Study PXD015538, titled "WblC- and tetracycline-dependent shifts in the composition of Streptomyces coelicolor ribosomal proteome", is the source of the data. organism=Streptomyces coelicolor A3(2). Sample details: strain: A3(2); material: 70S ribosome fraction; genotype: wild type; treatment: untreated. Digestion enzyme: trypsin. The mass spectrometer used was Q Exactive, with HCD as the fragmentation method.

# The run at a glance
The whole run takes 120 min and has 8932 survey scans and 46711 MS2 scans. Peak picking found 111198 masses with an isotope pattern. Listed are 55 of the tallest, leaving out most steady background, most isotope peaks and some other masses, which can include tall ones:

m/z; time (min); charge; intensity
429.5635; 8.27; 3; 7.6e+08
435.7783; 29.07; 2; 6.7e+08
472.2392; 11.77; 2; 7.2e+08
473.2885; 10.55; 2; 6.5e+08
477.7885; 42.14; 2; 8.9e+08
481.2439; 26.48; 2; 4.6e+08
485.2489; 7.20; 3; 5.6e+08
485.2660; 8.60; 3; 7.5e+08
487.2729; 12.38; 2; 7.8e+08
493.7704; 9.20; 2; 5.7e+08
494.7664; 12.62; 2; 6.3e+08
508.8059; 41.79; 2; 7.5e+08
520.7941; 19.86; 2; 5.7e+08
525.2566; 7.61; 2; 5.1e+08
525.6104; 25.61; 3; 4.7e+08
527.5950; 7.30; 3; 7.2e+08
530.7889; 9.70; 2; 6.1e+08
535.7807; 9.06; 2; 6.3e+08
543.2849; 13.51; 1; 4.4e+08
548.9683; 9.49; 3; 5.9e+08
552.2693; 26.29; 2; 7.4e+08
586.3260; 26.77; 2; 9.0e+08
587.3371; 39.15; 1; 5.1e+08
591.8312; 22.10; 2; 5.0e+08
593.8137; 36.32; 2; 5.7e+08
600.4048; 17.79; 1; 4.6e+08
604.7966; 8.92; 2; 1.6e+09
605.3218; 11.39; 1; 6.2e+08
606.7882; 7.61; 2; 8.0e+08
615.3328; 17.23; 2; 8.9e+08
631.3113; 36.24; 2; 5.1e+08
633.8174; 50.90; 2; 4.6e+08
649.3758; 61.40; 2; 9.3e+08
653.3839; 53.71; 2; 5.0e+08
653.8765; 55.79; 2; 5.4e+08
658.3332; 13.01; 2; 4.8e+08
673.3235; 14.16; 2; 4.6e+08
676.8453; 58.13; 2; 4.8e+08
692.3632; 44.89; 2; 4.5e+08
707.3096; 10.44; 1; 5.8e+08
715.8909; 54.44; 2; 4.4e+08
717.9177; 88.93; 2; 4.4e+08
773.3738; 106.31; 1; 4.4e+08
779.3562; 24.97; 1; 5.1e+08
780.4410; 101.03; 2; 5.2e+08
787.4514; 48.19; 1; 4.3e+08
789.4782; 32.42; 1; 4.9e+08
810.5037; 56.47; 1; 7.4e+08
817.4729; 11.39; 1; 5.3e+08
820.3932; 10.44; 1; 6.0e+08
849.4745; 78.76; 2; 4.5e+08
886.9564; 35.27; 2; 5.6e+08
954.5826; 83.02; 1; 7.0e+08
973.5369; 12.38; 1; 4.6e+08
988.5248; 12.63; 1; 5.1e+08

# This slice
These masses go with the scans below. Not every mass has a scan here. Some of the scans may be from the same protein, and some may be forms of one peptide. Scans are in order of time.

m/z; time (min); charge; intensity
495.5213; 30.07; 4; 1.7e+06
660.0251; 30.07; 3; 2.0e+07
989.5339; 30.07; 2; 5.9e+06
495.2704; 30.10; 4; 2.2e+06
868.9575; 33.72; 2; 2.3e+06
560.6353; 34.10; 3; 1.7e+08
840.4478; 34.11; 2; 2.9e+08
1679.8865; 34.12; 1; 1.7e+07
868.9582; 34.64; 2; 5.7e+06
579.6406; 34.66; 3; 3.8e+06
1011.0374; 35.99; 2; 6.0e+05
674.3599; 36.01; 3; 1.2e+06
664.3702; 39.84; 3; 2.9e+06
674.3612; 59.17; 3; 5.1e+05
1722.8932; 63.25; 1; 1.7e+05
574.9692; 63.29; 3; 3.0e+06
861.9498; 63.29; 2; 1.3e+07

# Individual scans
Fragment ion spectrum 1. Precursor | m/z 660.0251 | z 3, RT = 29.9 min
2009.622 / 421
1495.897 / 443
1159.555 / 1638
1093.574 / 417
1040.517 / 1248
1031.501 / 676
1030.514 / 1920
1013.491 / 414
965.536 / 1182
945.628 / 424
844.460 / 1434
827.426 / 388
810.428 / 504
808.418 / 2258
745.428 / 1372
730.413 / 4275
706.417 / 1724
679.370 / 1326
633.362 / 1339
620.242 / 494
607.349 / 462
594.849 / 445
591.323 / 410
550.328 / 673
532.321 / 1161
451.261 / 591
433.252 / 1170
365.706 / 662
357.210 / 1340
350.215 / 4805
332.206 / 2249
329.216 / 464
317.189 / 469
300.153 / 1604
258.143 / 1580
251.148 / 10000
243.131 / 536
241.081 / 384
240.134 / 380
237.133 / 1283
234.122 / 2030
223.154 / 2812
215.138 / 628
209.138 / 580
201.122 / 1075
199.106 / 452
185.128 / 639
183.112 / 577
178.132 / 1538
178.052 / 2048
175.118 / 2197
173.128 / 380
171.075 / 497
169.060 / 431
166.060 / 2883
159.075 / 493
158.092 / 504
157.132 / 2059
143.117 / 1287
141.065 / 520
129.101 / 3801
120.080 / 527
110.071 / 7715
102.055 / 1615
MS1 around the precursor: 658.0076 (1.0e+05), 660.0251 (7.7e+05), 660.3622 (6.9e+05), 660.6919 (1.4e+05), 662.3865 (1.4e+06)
Potential peptides:
* IHVVTGVIEGENPSTKAAR | 0.98
From: Large ribosomal subunit protein uL4 (rplD, Q9L0D9)
Assignments: 175.12 = y1, 317.19 = y3, 633.36 = y6, 730.41 = y7, 365.71 = y7^2, 844.46 = y8, 1030.51 = y10, 1159.56 = y11, 251.15 = b2, 350.22 = b3, 550.33 = b5, 607.35 = b6, 706.42 = b7, 158.09 = y1-NH3, 827.43 = y8-NH3, 1013.49 = y10-NH3, 332.21 = b3-H2O, 532.32 = b5-H2O, 223.15 = a2, 141.07 = int. TG-H2O, 159.08 = int. TG, 173.13 = int. VT-CO, 183.11 = int. VT-H2O, 201.12 = int. VT, 209.14 = int. HV-CO, 215.14 = int. IE-CO, 237.13 = int. HV, 240.13 = int. VTG-H2O, 243.13 = int. IE, 258.14 = int. VTG, 300.15 = int. IEG, 357.21 = int. VVTG, 102.06 = imm E, 110.07 = imm H

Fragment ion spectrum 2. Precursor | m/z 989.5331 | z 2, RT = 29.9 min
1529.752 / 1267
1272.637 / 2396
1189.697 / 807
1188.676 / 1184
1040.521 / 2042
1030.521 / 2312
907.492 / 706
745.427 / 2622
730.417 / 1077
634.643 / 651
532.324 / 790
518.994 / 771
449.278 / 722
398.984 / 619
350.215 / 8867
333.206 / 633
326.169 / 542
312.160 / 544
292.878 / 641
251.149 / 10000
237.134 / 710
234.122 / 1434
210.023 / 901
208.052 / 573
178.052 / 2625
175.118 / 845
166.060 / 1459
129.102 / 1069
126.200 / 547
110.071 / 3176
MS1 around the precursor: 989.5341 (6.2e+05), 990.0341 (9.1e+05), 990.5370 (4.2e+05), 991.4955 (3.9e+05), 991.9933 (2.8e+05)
Same neutral mass as scan 1, at another charge and at about the same time. The peaks in common include that scan's b2, b3, y1, y7 and y10.
Potential peptides:
* IHVVTGVIEGENPSTKAAR | 0.90
From: Large ribosomal subunit protein uL4 (rplD, Q9L0D9)
Assignments: 175.12 = y1, 730.42 = y7, 1030.52 = y10, 1272.64 = y12, 251.15 = b2, 350.22 = b3, 532.32 = b5-H2O, 237.13 = int. HV, 110.07 = imm H

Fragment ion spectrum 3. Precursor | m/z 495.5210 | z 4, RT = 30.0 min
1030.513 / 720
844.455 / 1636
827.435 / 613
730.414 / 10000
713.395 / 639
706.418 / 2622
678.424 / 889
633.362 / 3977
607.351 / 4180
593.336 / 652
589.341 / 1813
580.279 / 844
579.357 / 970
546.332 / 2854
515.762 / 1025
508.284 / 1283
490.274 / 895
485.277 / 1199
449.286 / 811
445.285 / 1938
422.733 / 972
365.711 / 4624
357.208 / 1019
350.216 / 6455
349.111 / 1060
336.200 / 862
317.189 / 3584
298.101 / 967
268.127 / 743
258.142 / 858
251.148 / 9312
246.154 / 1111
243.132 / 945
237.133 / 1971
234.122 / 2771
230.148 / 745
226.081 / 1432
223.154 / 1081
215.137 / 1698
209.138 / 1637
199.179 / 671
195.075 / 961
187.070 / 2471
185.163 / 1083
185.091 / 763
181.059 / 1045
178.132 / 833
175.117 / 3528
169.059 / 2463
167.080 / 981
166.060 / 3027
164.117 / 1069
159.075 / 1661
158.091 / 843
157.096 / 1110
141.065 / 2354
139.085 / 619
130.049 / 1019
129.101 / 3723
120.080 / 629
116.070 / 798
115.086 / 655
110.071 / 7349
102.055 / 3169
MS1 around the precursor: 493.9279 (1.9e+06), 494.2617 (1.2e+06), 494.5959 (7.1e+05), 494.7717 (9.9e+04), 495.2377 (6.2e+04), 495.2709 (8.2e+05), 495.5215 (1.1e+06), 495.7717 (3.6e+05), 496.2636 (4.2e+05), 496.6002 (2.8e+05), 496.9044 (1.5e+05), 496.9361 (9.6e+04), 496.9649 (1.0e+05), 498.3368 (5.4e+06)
Potential peptides:
* IHVVTGVIEGENPSTKAAR selected as M+1 | 0.99
From: Large ribosomal subunit protein uL4 (rplD, Q9L0D9)
Assignments: 175.12 = y1, 246.15 = y2, 317.19 = y3, 445.29 = y4, 546.33 = y5, 633.36 = y6, 730.41 = y7, 365.71 = y7^2, 844.46 = y8, 422.73 = y8^2, 1030.51 = y10, 515.76 = y10^2, 580.28 = y11^2, 251.15 = b2, 350.22 = b3, 449.29 = b4, 607.35 = b6, 706.42 = b7, 158.09 = y1-NH3, 827.44 = y8-NH3, 589.34 = b6-H2O, 223.15 = a2, 579.36 = a6, 678.42 = a7, 129.10 = int. GV-CO, 141.07 = int. TG-H2O, 157.10 = int. GV, 159.08 = int. TG, 167.08 = int. PS-H2O, 169.06 = int. EG-H2O, 185.09 = int. PS, 187.07 = int. EG, 209.14 = int. HV-CO, 215.14 = int. IE-CO, 230.15 = int. TK, 237.13 = int. HV, 243.13 = int. IE, 258.14 = int. VTG, 336.20 = int. HVV, 357.21 = int. VVTG, 102.06 = imm E, 110.07 = imm H

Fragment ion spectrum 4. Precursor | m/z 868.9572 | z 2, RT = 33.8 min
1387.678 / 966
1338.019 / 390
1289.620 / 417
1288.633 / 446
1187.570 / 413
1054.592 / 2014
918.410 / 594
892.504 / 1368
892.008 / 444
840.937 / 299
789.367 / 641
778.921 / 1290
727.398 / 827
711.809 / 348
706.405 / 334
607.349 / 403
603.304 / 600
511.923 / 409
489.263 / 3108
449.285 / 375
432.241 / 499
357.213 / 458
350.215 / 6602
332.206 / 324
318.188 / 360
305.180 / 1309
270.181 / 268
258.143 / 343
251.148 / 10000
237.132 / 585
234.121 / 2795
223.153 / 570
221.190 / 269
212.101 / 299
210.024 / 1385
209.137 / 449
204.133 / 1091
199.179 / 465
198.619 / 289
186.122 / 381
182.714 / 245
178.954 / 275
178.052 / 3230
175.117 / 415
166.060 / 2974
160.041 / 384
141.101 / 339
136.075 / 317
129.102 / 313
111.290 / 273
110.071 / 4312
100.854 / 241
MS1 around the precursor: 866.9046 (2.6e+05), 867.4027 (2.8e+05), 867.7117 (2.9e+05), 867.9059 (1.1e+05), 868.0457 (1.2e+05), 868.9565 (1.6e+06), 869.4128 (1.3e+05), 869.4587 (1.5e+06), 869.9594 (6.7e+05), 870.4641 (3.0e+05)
Potential peptides: unidentified

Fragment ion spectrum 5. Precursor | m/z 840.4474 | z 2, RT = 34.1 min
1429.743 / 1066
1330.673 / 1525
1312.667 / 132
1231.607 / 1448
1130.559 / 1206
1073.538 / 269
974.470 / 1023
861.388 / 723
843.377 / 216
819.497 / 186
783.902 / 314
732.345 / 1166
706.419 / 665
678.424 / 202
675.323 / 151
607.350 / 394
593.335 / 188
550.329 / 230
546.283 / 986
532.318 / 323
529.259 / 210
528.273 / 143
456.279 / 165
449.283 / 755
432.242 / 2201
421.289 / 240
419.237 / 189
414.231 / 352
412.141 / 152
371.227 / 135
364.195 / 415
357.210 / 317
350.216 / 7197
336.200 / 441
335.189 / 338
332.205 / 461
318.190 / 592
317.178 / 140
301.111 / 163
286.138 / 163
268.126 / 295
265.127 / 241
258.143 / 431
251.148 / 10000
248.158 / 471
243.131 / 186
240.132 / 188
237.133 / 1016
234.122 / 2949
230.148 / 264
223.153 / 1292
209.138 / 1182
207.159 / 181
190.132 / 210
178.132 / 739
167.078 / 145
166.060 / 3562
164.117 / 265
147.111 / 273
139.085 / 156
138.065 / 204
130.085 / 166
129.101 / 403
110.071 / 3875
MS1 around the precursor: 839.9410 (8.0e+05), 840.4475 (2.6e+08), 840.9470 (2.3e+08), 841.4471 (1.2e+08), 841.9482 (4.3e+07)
Compared with scan 2, the neutral mass is about 298.17 Da lighter. Shared peaks include that scan's b2 and b3. Moved by the same mass: scan 2's y7 to 432.24 (y4 here), y10 to 732.35 (y7 here), y12 to 974.47 (y9 here).
Potential peptides:
* IHVVTGVIEGENPSTK | 0.99
From: Large ribosomal subunit protein uL4 (rplD, Q9L0D9)
Assignments: 147.11 = y1, 248.16 = y2, 335.19 = y3, 432.24 = y4, 546.28 = y5, 675.32 = y6, 732.35 = y7, 861.39 = y8, 974.47 = y9, 1073.54 = y10, 1130.56 = y11, 1231.61 = y12, 1330.67 = y13, 1429.74 = y14, 783.90 = y15^2, 251.15 = b2, 350.22 = b3, 449.28 = b4, 550.33 = b5, 607.35 = b6, 706.42 = b7, 819.50 = b8, 129.10 = y1-H2O, 130.09 = y1-NH3, 230.15 = y2-H2O, 317.18 = y3-H2O, 414.23 = y4-H2O, 528.27 = y5-H2O, 529.26 = y5-NH3, 843.38 = y8-H2O, 1312.67 = y13-H2O, 332.21 = b3-H2O, 532.32 = b5-H2O, 223.15 = a2, 421.29 = a4, 678.42 = a7, 209.14 = int. HV-CO, 237.13 = int. HV, 240.13 = int. VTG-H2O, 243.13 = int. IE, 258.14 = int. VTG, 268.13 = int. PST-H2O, 286.14 = int. PST, 301.11 = int. GEN, 336.20 = int. HVV, 357.21 = int. VVTG, 371.23 = int. TGVI, 110.07 = imm H

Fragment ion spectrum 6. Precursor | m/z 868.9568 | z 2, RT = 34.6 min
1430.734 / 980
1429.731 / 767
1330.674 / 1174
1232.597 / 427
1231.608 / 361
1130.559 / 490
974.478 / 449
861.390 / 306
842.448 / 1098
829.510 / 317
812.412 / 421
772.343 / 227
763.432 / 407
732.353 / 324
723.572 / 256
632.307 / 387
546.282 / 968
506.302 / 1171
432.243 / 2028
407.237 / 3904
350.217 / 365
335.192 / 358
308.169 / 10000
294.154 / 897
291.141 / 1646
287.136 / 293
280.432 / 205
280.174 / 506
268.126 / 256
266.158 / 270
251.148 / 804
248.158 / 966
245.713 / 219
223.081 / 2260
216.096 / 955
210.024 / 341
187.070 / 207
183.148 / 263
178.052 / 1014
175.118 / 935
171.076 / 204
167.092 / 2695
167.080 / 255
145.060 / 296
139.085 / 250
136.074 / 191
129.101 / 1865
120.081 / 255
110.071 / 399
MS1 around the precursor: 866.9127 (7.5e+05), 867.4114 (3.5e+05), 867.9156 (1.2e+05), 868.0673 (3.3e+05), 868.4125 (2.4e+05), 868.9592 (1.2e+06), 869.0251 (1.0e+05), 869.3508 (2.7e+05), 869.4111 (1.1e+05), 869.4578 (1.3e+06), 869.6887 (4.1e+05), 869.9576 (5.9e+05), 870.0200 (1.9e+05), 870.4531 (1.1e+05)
Relative to scan 5, the neutral mass is about 57.02 Da heavier. Recurring here: scan 5's y5, y7, y8, y9, y11, y12, y13 and y14. Shifted by that mass, divided by the ion's charge: that scan's b2 to 308.17, b3 to 407.24, b4 to 506.30, b7 to 763.43, y15^2 to 812.41.
Potential peptides:
* IH(+57.02)VVTGVIEGENPSTK | 0.65
* (+57.02)-IHVVTGVIEGENPSTK | 0.10
Too few site-determining ions to place the modification firmly.
From: Large ribosomal subunit protein uL4 (rplD, Q9L0D9), if the peptide is right
Assignments (top candidate): 248.16 = y2, 335.19 = y3, 432.24 = y4, 546.28 = y5, 732.35 = y7, 861.39 = y8, 974.48 = y9, 1130.56 = y11, 1231.61 = y12, 1330.67 = y13, 1429.73 = y14, 812.41 = y15^2, 308.17 = b2, 407.24 = b3, 506.30 = b4, 763.43 = b7, 129.10 = y1-H2O, 280.17 = a2, 187.07 = int. EG, 266.16 = int. H(+57.02)V-CO, 294.15 = int. H(+57.02)V, 110.07 = imm H, 1430.73 = y14 M+1

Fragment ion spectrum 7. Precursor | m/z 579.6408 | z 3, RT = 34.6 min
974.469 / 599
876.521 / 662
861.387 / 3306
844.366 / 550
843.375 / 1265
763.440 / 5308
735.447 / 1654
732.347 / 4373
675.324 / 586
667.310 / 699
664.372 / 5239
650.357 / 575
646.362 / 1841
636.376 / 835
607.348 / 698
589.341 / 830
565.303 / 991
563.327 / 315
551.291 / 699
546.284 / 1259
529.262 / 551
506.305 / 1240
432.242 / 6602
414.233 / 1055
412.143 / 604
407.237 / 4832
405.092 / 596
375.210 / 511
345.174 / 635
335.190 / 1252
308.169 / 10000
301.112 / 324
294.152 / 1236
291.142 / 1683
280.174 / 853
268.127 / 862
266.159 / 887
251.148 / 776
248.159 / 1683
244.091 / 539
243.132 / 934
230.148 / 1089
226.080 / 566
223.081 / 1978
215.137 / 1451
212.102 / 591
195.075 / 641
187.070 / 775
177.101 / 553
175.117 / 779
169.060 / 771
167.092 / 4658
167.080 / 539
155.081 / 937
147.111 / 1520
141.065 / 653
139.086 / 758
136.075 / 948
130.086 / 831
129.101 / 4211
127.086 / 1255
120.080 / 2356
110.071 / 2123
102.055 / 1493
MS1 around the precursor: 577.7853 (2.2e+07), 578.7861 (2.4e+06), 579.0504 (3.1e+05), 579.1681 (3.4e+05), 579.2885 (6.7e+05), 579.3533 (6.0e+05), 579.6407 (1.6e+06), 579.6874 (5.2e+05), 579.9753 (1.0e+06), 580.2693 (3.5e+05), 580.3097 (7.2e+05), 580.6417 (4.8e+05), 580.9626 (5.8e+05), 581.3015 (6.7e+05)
Relative to scan 5, this peptide measures about 57.02 Da heavier. Shared peaks include scan 5's y2, y3, y4, y5, y6, y7, y8 and y9. Shifted by that mass: that scan's b2 to 308.17, b3 to 407.24, b4 to 506.31, b5 to 607.35, b6 to 664.37.
Potential peptides:
* (+57.02)-IHVVTGVIEGENPSTK | 0.65
* IH(+57.02)VVTGVIEGENPSTK | 0.10
Too few site-determining ions to place the modification firmly.
From: Large ribosomal subunit protein uL4 (rplD, Q9L0D9), if the peptide is right
Assignments (top candidate): 147.11 = y1, 248.16 = y2, 335.19 = y3, 432.24 = y4, 546.28 = y5, 675.32 = y6, 732.35 = y7, 861.39 = y8, 974.47 = y9, 308.17 = b2, 407.24 = b3, 506.31 = b4, 607.35 = b5, 664.37 = b6, 763.44 = b7, 876.52 = b8, 129.10 = y1-H2O, 130.09 = y1-NH3, 230.15 = y2-H2O, 414.23 = y4-H2O, 529.26 = y5-NH3, 843.38 = y8-H2O, 844.37 = y8-NH3, 589.34 = b5-H2O, 646.36 = b6-H2O, 280.17 = a2, 636.38 = a6, 735.45 = a7, 169.06 = int. EG-H2O, 187.07 = int. EG, 212.10 = int. NP, 215.14 = int. IE-CO, 226.08 = int. EN-H2O, 243.13 = int. IE, 244.09 = int. EN, 301.11 = int. GEN, 102.06 = imm E, 110.07 = imm H

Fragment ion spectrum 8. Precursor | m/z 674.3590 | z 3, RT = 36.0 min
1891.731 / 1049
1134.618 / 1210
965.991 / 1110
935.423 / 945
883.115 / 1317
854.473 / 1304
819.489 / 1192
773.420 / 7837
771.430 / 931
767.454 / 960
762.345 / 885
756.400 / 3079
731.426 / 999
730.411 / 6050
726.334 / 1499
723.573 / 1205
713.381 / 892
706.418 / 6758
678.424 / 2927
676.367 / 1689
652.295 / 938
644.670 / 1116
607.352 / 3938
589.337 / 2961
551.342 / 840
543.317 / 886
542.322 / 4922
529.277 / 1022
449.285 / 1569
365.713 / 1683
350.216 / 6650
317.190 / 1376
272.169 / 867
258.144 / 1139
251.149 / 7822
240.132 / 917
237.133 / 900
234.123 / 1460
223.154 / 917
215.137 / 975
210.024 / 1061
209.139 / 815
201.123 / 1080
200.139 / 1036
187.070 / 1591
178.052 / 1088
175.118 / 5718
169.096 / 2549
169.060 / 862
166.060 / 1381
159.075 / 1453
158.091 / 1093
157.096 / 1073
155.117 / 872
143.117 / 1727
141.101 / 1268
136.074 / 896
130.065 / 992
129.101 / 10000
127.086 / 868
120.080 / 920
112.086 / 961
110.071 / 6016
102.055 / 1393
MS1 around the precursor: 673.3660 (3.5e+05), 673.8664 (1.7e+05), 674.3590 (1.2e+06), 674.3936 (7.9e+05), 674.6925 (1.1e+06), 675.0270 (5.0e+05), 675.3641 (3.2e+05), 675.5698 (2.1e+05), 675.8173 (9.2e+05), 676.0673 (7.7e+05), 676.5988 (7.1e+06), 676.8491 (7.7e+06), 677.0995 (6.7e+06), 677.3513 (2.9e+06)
Compared with scan 1, this peptide measures about 43.00 Da heavier. Shared peaks include that scan's b2, b3, b6, b7, y1 and y3. Shifted by that mass: that scan's y6 to 676.37, y7 to 773.42.
Potential peptides:
* IHVVTGVIEGENPSTK(+43.01)AAR | 0.90
From: Large ribosomal subunit protein uL4 (rplD, Q9L0D9)
Assignments: 175.12 = y1, 317.19 = y3, 589.34 = y5, 676.37 = y6, 773.42 = y7, 251.15 = b2, 350.22 = b3, 449.29 = b4, 607.35 = b6, 706.42 = b7, 1134.62 = b11, 158.09 = y1-NH3, 756.40 = y7-NH3, 223.15 = a2, 678.42 = a7, 129.10 = int. GV-CO, 157.10 = int. GV, 159.08 = int. TG, 169.06 = int. EG-H2O, 187.07 = int. EG, 201.12 = int. VT, 209.14 = int. HV-CO, 237.13 = int. HV, 240.13 = int. VTG-H2O, 258.14 = int. VTG, 102.06 = imm E, 110.07 = imm H, 112.09 = imm R-NH3

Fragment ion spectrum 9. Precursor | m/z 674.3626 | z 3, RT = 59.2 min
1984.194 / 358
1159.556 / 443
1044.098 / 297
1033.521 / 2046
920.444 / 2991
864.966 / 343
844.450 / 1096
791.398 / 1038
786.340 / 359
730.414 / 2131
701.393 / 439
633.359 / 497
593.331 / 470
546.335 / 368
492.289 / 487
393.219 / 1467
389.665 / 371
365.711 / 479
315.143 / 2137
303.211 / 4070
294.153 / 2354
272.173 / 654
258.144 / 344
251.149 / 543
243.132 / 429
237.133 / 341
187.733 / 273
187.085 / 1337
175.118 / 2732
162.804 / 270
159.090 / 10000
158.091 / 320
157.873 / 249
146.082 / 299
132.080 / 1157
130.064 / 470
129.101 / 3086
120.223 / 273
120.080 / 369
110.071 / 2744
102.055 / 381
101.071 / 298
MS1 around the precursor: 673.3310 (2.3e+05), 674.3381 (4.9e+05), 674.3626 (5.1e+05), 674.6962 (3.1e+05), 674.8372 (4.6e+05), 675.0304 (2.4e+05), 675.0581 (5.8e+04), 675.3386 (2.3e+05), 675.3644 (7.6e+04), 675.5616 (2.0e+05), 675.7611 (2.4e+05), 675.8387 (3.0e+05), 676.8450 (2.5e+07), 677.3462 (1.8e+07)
Relative to scan 1, this peptide measures about 43.01 Da heavier. Recurring here: scan 1's y1, y6, y7, y7^2, y8 and y11. Moved by the same mass: that scan's b2 to 294.15, b3 to 393.22, b5 to 593.33.
Potential peptides:
* (+43.01)-IHVVTGVIEGENPSTKAAR | 0.85
From: Large ribosomal subunit protein uL4 (rplD, Q9L0D9)
Assignments: 175.12 = y1, 546.34 = y5, 633.36 = y6, 730.41 = y7, 365.71 = y7^2, 844.45 = y8, 1159.56 = y11, 294.15 = b2, 393.22 = b3, 492.29 = b4, 593.33 = b5, 158.09 = y1-NH3, 129.10 = a1, 258.14 = int. VTG, 102.06 = imm E, 110.07 = imm H

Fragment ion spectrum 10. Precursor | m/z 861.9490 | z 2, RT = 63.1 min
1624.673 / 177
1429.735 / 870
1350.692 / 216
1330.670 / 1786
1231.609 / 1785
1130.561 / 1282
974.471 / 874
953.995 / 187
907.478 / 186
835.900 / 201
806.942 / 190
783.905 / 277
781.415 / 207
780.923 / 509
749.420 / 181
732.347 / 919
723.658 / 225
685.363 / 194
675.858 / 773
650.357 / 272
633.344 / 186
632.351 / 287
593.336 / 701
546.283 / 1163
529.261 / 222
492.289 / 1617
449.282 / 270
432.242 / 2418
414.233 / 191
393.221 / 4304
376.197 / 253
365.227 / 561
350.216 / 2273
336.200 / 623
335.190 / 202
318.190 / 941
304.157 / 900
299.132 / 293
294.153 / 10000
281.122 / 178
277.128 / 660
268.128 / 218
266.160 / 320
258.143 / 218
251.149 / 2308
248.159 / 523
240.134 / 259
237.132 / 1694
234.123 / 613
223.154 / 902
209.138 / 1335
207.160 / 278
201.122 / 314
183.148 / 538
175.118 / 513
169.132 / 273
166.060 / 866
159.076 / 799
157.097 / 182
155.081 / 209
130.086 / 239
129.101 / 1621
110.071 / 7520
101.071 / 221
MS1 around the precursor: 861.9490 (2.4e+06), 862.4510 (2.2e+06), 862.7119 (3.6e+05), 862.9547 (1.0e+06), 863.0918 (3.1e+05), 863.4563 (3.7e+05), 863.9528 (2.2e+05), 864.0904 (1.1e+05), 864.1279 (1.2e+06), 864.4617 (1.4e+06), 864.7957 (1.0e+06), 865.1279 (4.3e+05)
Relative to scan 5, this peptide measures about 43.00 Da heavier. Shared peaks include scan 5's y5, y7, y9, y11, y12, y13, y14 and y15^2. Shifted by that mass: that scan's b2 to 294.15, b3 to 393.22, b4 to 492.29, b5 to 593.34, b6 to 650.36.
Potential peptides:
* (+43.01)-IHVVTGVIEGENPSTK | 0.90
From: Large ribosomal subunit protein uL4 (rplD, Q9L0D9)
Assignments: 248.16 = y2, 335.19 = y3, 432.24 = y4, 546.28 = y5, 732.35 = y7, 974.47 = y9, 1130.56 = y11, 1231.61 = y12, 1330.67 = y13, 1429.74 = y14, 783.91 = y15^2, 157.10 = b1, 294.15 = b2, 393.22 = b3, 492.29 = b4, 593.34 = b5, 650.36 = b6, 749.42 = b7, 130.09 = y1-NH3, 414.23 = y4-H2O, 529.26 = y5-NH3, 632.35 = b6-H2O, 129.10 = a1, 266.16 = a2, 365.23 = a3, 159.08 = int. TG, 201.12 = int. VT, 209.14 = int. HV-CO, 237.13 = int. HV, 240.13 = int. VTG-H2O, 258.14 = int. VTG, 281.12 = int. NPS-H2O, 299.13 = int. NPS, 336.20 = int. HVV, 110.07 = imm H

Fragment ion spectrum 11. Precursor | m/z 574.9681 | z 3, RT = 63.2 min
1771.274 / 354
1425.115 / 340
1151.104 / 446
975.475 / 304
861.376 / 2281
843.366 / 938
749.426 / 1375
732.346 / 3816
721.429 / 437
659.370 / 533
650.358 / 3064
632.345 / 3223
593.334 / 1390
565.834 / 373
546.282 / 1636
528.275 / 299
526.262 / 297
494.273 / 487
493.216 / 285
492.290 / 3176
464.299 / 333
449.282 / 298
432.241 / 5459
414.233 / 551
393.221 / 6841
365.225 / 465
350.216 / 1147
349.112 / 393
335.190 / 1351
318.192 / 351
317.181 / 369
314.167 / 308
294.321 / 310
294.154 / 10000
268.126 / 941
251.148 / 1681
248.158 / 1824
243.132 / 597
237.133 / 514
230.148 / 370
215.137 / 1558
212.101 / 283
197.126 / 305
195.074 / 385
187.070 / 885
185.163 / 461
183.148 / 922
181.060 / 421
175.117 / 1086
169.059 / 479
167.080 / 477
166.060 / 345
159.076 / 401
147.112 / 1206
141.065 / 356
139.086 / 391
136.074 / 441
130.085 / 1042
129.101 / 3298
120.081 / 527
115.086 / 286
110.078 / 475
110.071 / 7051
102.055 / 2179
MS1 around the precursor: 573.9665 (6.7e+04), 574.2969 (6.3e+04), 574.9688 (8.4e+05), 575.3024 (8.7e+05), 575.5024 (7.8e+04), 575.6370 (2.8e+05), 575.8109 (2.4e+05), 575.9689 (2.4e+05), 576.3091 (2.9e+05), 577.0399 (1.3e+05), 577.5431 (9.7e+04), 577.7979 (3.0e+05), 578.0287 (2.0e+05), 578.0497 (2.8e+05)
Same neutral mass as scan 10, in a different charge state and at about the same time. Shared peaks include scan 10's b5, b6, b7, y2, y3, y4, y5 and y7.
Potential peptides:
* (+43.01)-IHVVTGVIEGENPSTK | 0.90
From: Large ribosomal subunit protein uL4 (rplD, Q9L0D9)
Assignments: 147.11 = y1, 248.16 = y2, 335.19 = y3, 432.24 = y4, 546.28 = y5, 732.35 = y7, 294.15 = b2, 393.22 = b3, 492.29 = b4, 593.33 = b5, 650.36 = b6, 749.43 = b7, 130.09 = y1-NH3, 230.15 = y2-H2O, 317.18 = y3-H2O, 414.23 = y4-H2O, 528.28 = y5-H2O, 632.35 = b6-H2O, 129.10 = a1, 365.23 = a3, 721.43 = a7, 141.07 = int. TG-H2O, 159.08 = int. TG, 169.06 = int. EG-H2O, 187.07 = int. EG, 212.10 = int. NP, 215.14 = int. IE-CO, 237.13 = int. HV, 243.13 = int. IE, 102.06 = imm E, 110.07 = imm H

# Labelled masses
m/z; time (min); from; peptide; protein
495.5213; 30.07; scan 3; IHVVTGVIEGENPSTKAAR selected as M+1; rplD
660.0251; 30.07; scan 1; IHVVTGVIEGENPSTKAAR; rplD
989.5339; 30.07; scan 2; IHVVTGVIEGENPSTKAAR; rplD
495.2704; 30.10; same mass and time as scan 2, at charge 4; IHVVTGVIEGENPSTKAAR; rplD
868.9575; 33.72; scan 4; unassigned; -
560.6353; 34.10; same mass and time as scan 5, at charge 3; IHVVTGVIEGENPSTK; rplD
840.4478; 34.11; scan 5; IHVVTGVIEGENPSTK; rplD
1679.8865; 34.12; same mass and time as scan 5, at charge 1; IHVVTGVIEGENPSTK; rplD
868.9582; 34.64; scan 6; IH(+57.02)VVTGVIEGENPSTK (uncertain); rplD, if the peptide is right
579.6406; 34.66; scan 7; (+57.02)-IHVVTGVIEGENPSTK (uncertain); rplD, if the peptide is right
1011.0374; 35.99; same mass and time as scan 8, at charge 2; IHVVTGVIEGENPSTK(+43.01)AAR; rplD
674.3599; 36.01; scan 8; IHVVTGVIEGENPSTK(+43.01)AAR; rplD
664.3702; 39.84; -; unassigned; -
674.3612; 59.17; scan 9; (+43.01)-IHVVTGVIEGENPSTKAAR; rplD
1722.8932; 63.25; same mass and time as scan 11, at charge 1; (+43.01)-IHVVTGVIEGENPSTK; rplD
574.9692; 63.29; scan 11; (+43.01)-IHVVTGVIEGENPSTK; rplD
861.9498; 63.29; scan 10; (+43.01)-IHVVTGVIEGENPSTK; rplD

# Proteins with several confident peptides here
- Scans 1, 2, 3, 5, 8, 9, 10 and 11: 2 peptides of Large ribosomal subunit protein uL4 (rplD, Q9L0D9). These scans cover residues 124-142 of its 219 residues. Scans 6 and 7 may belong here too.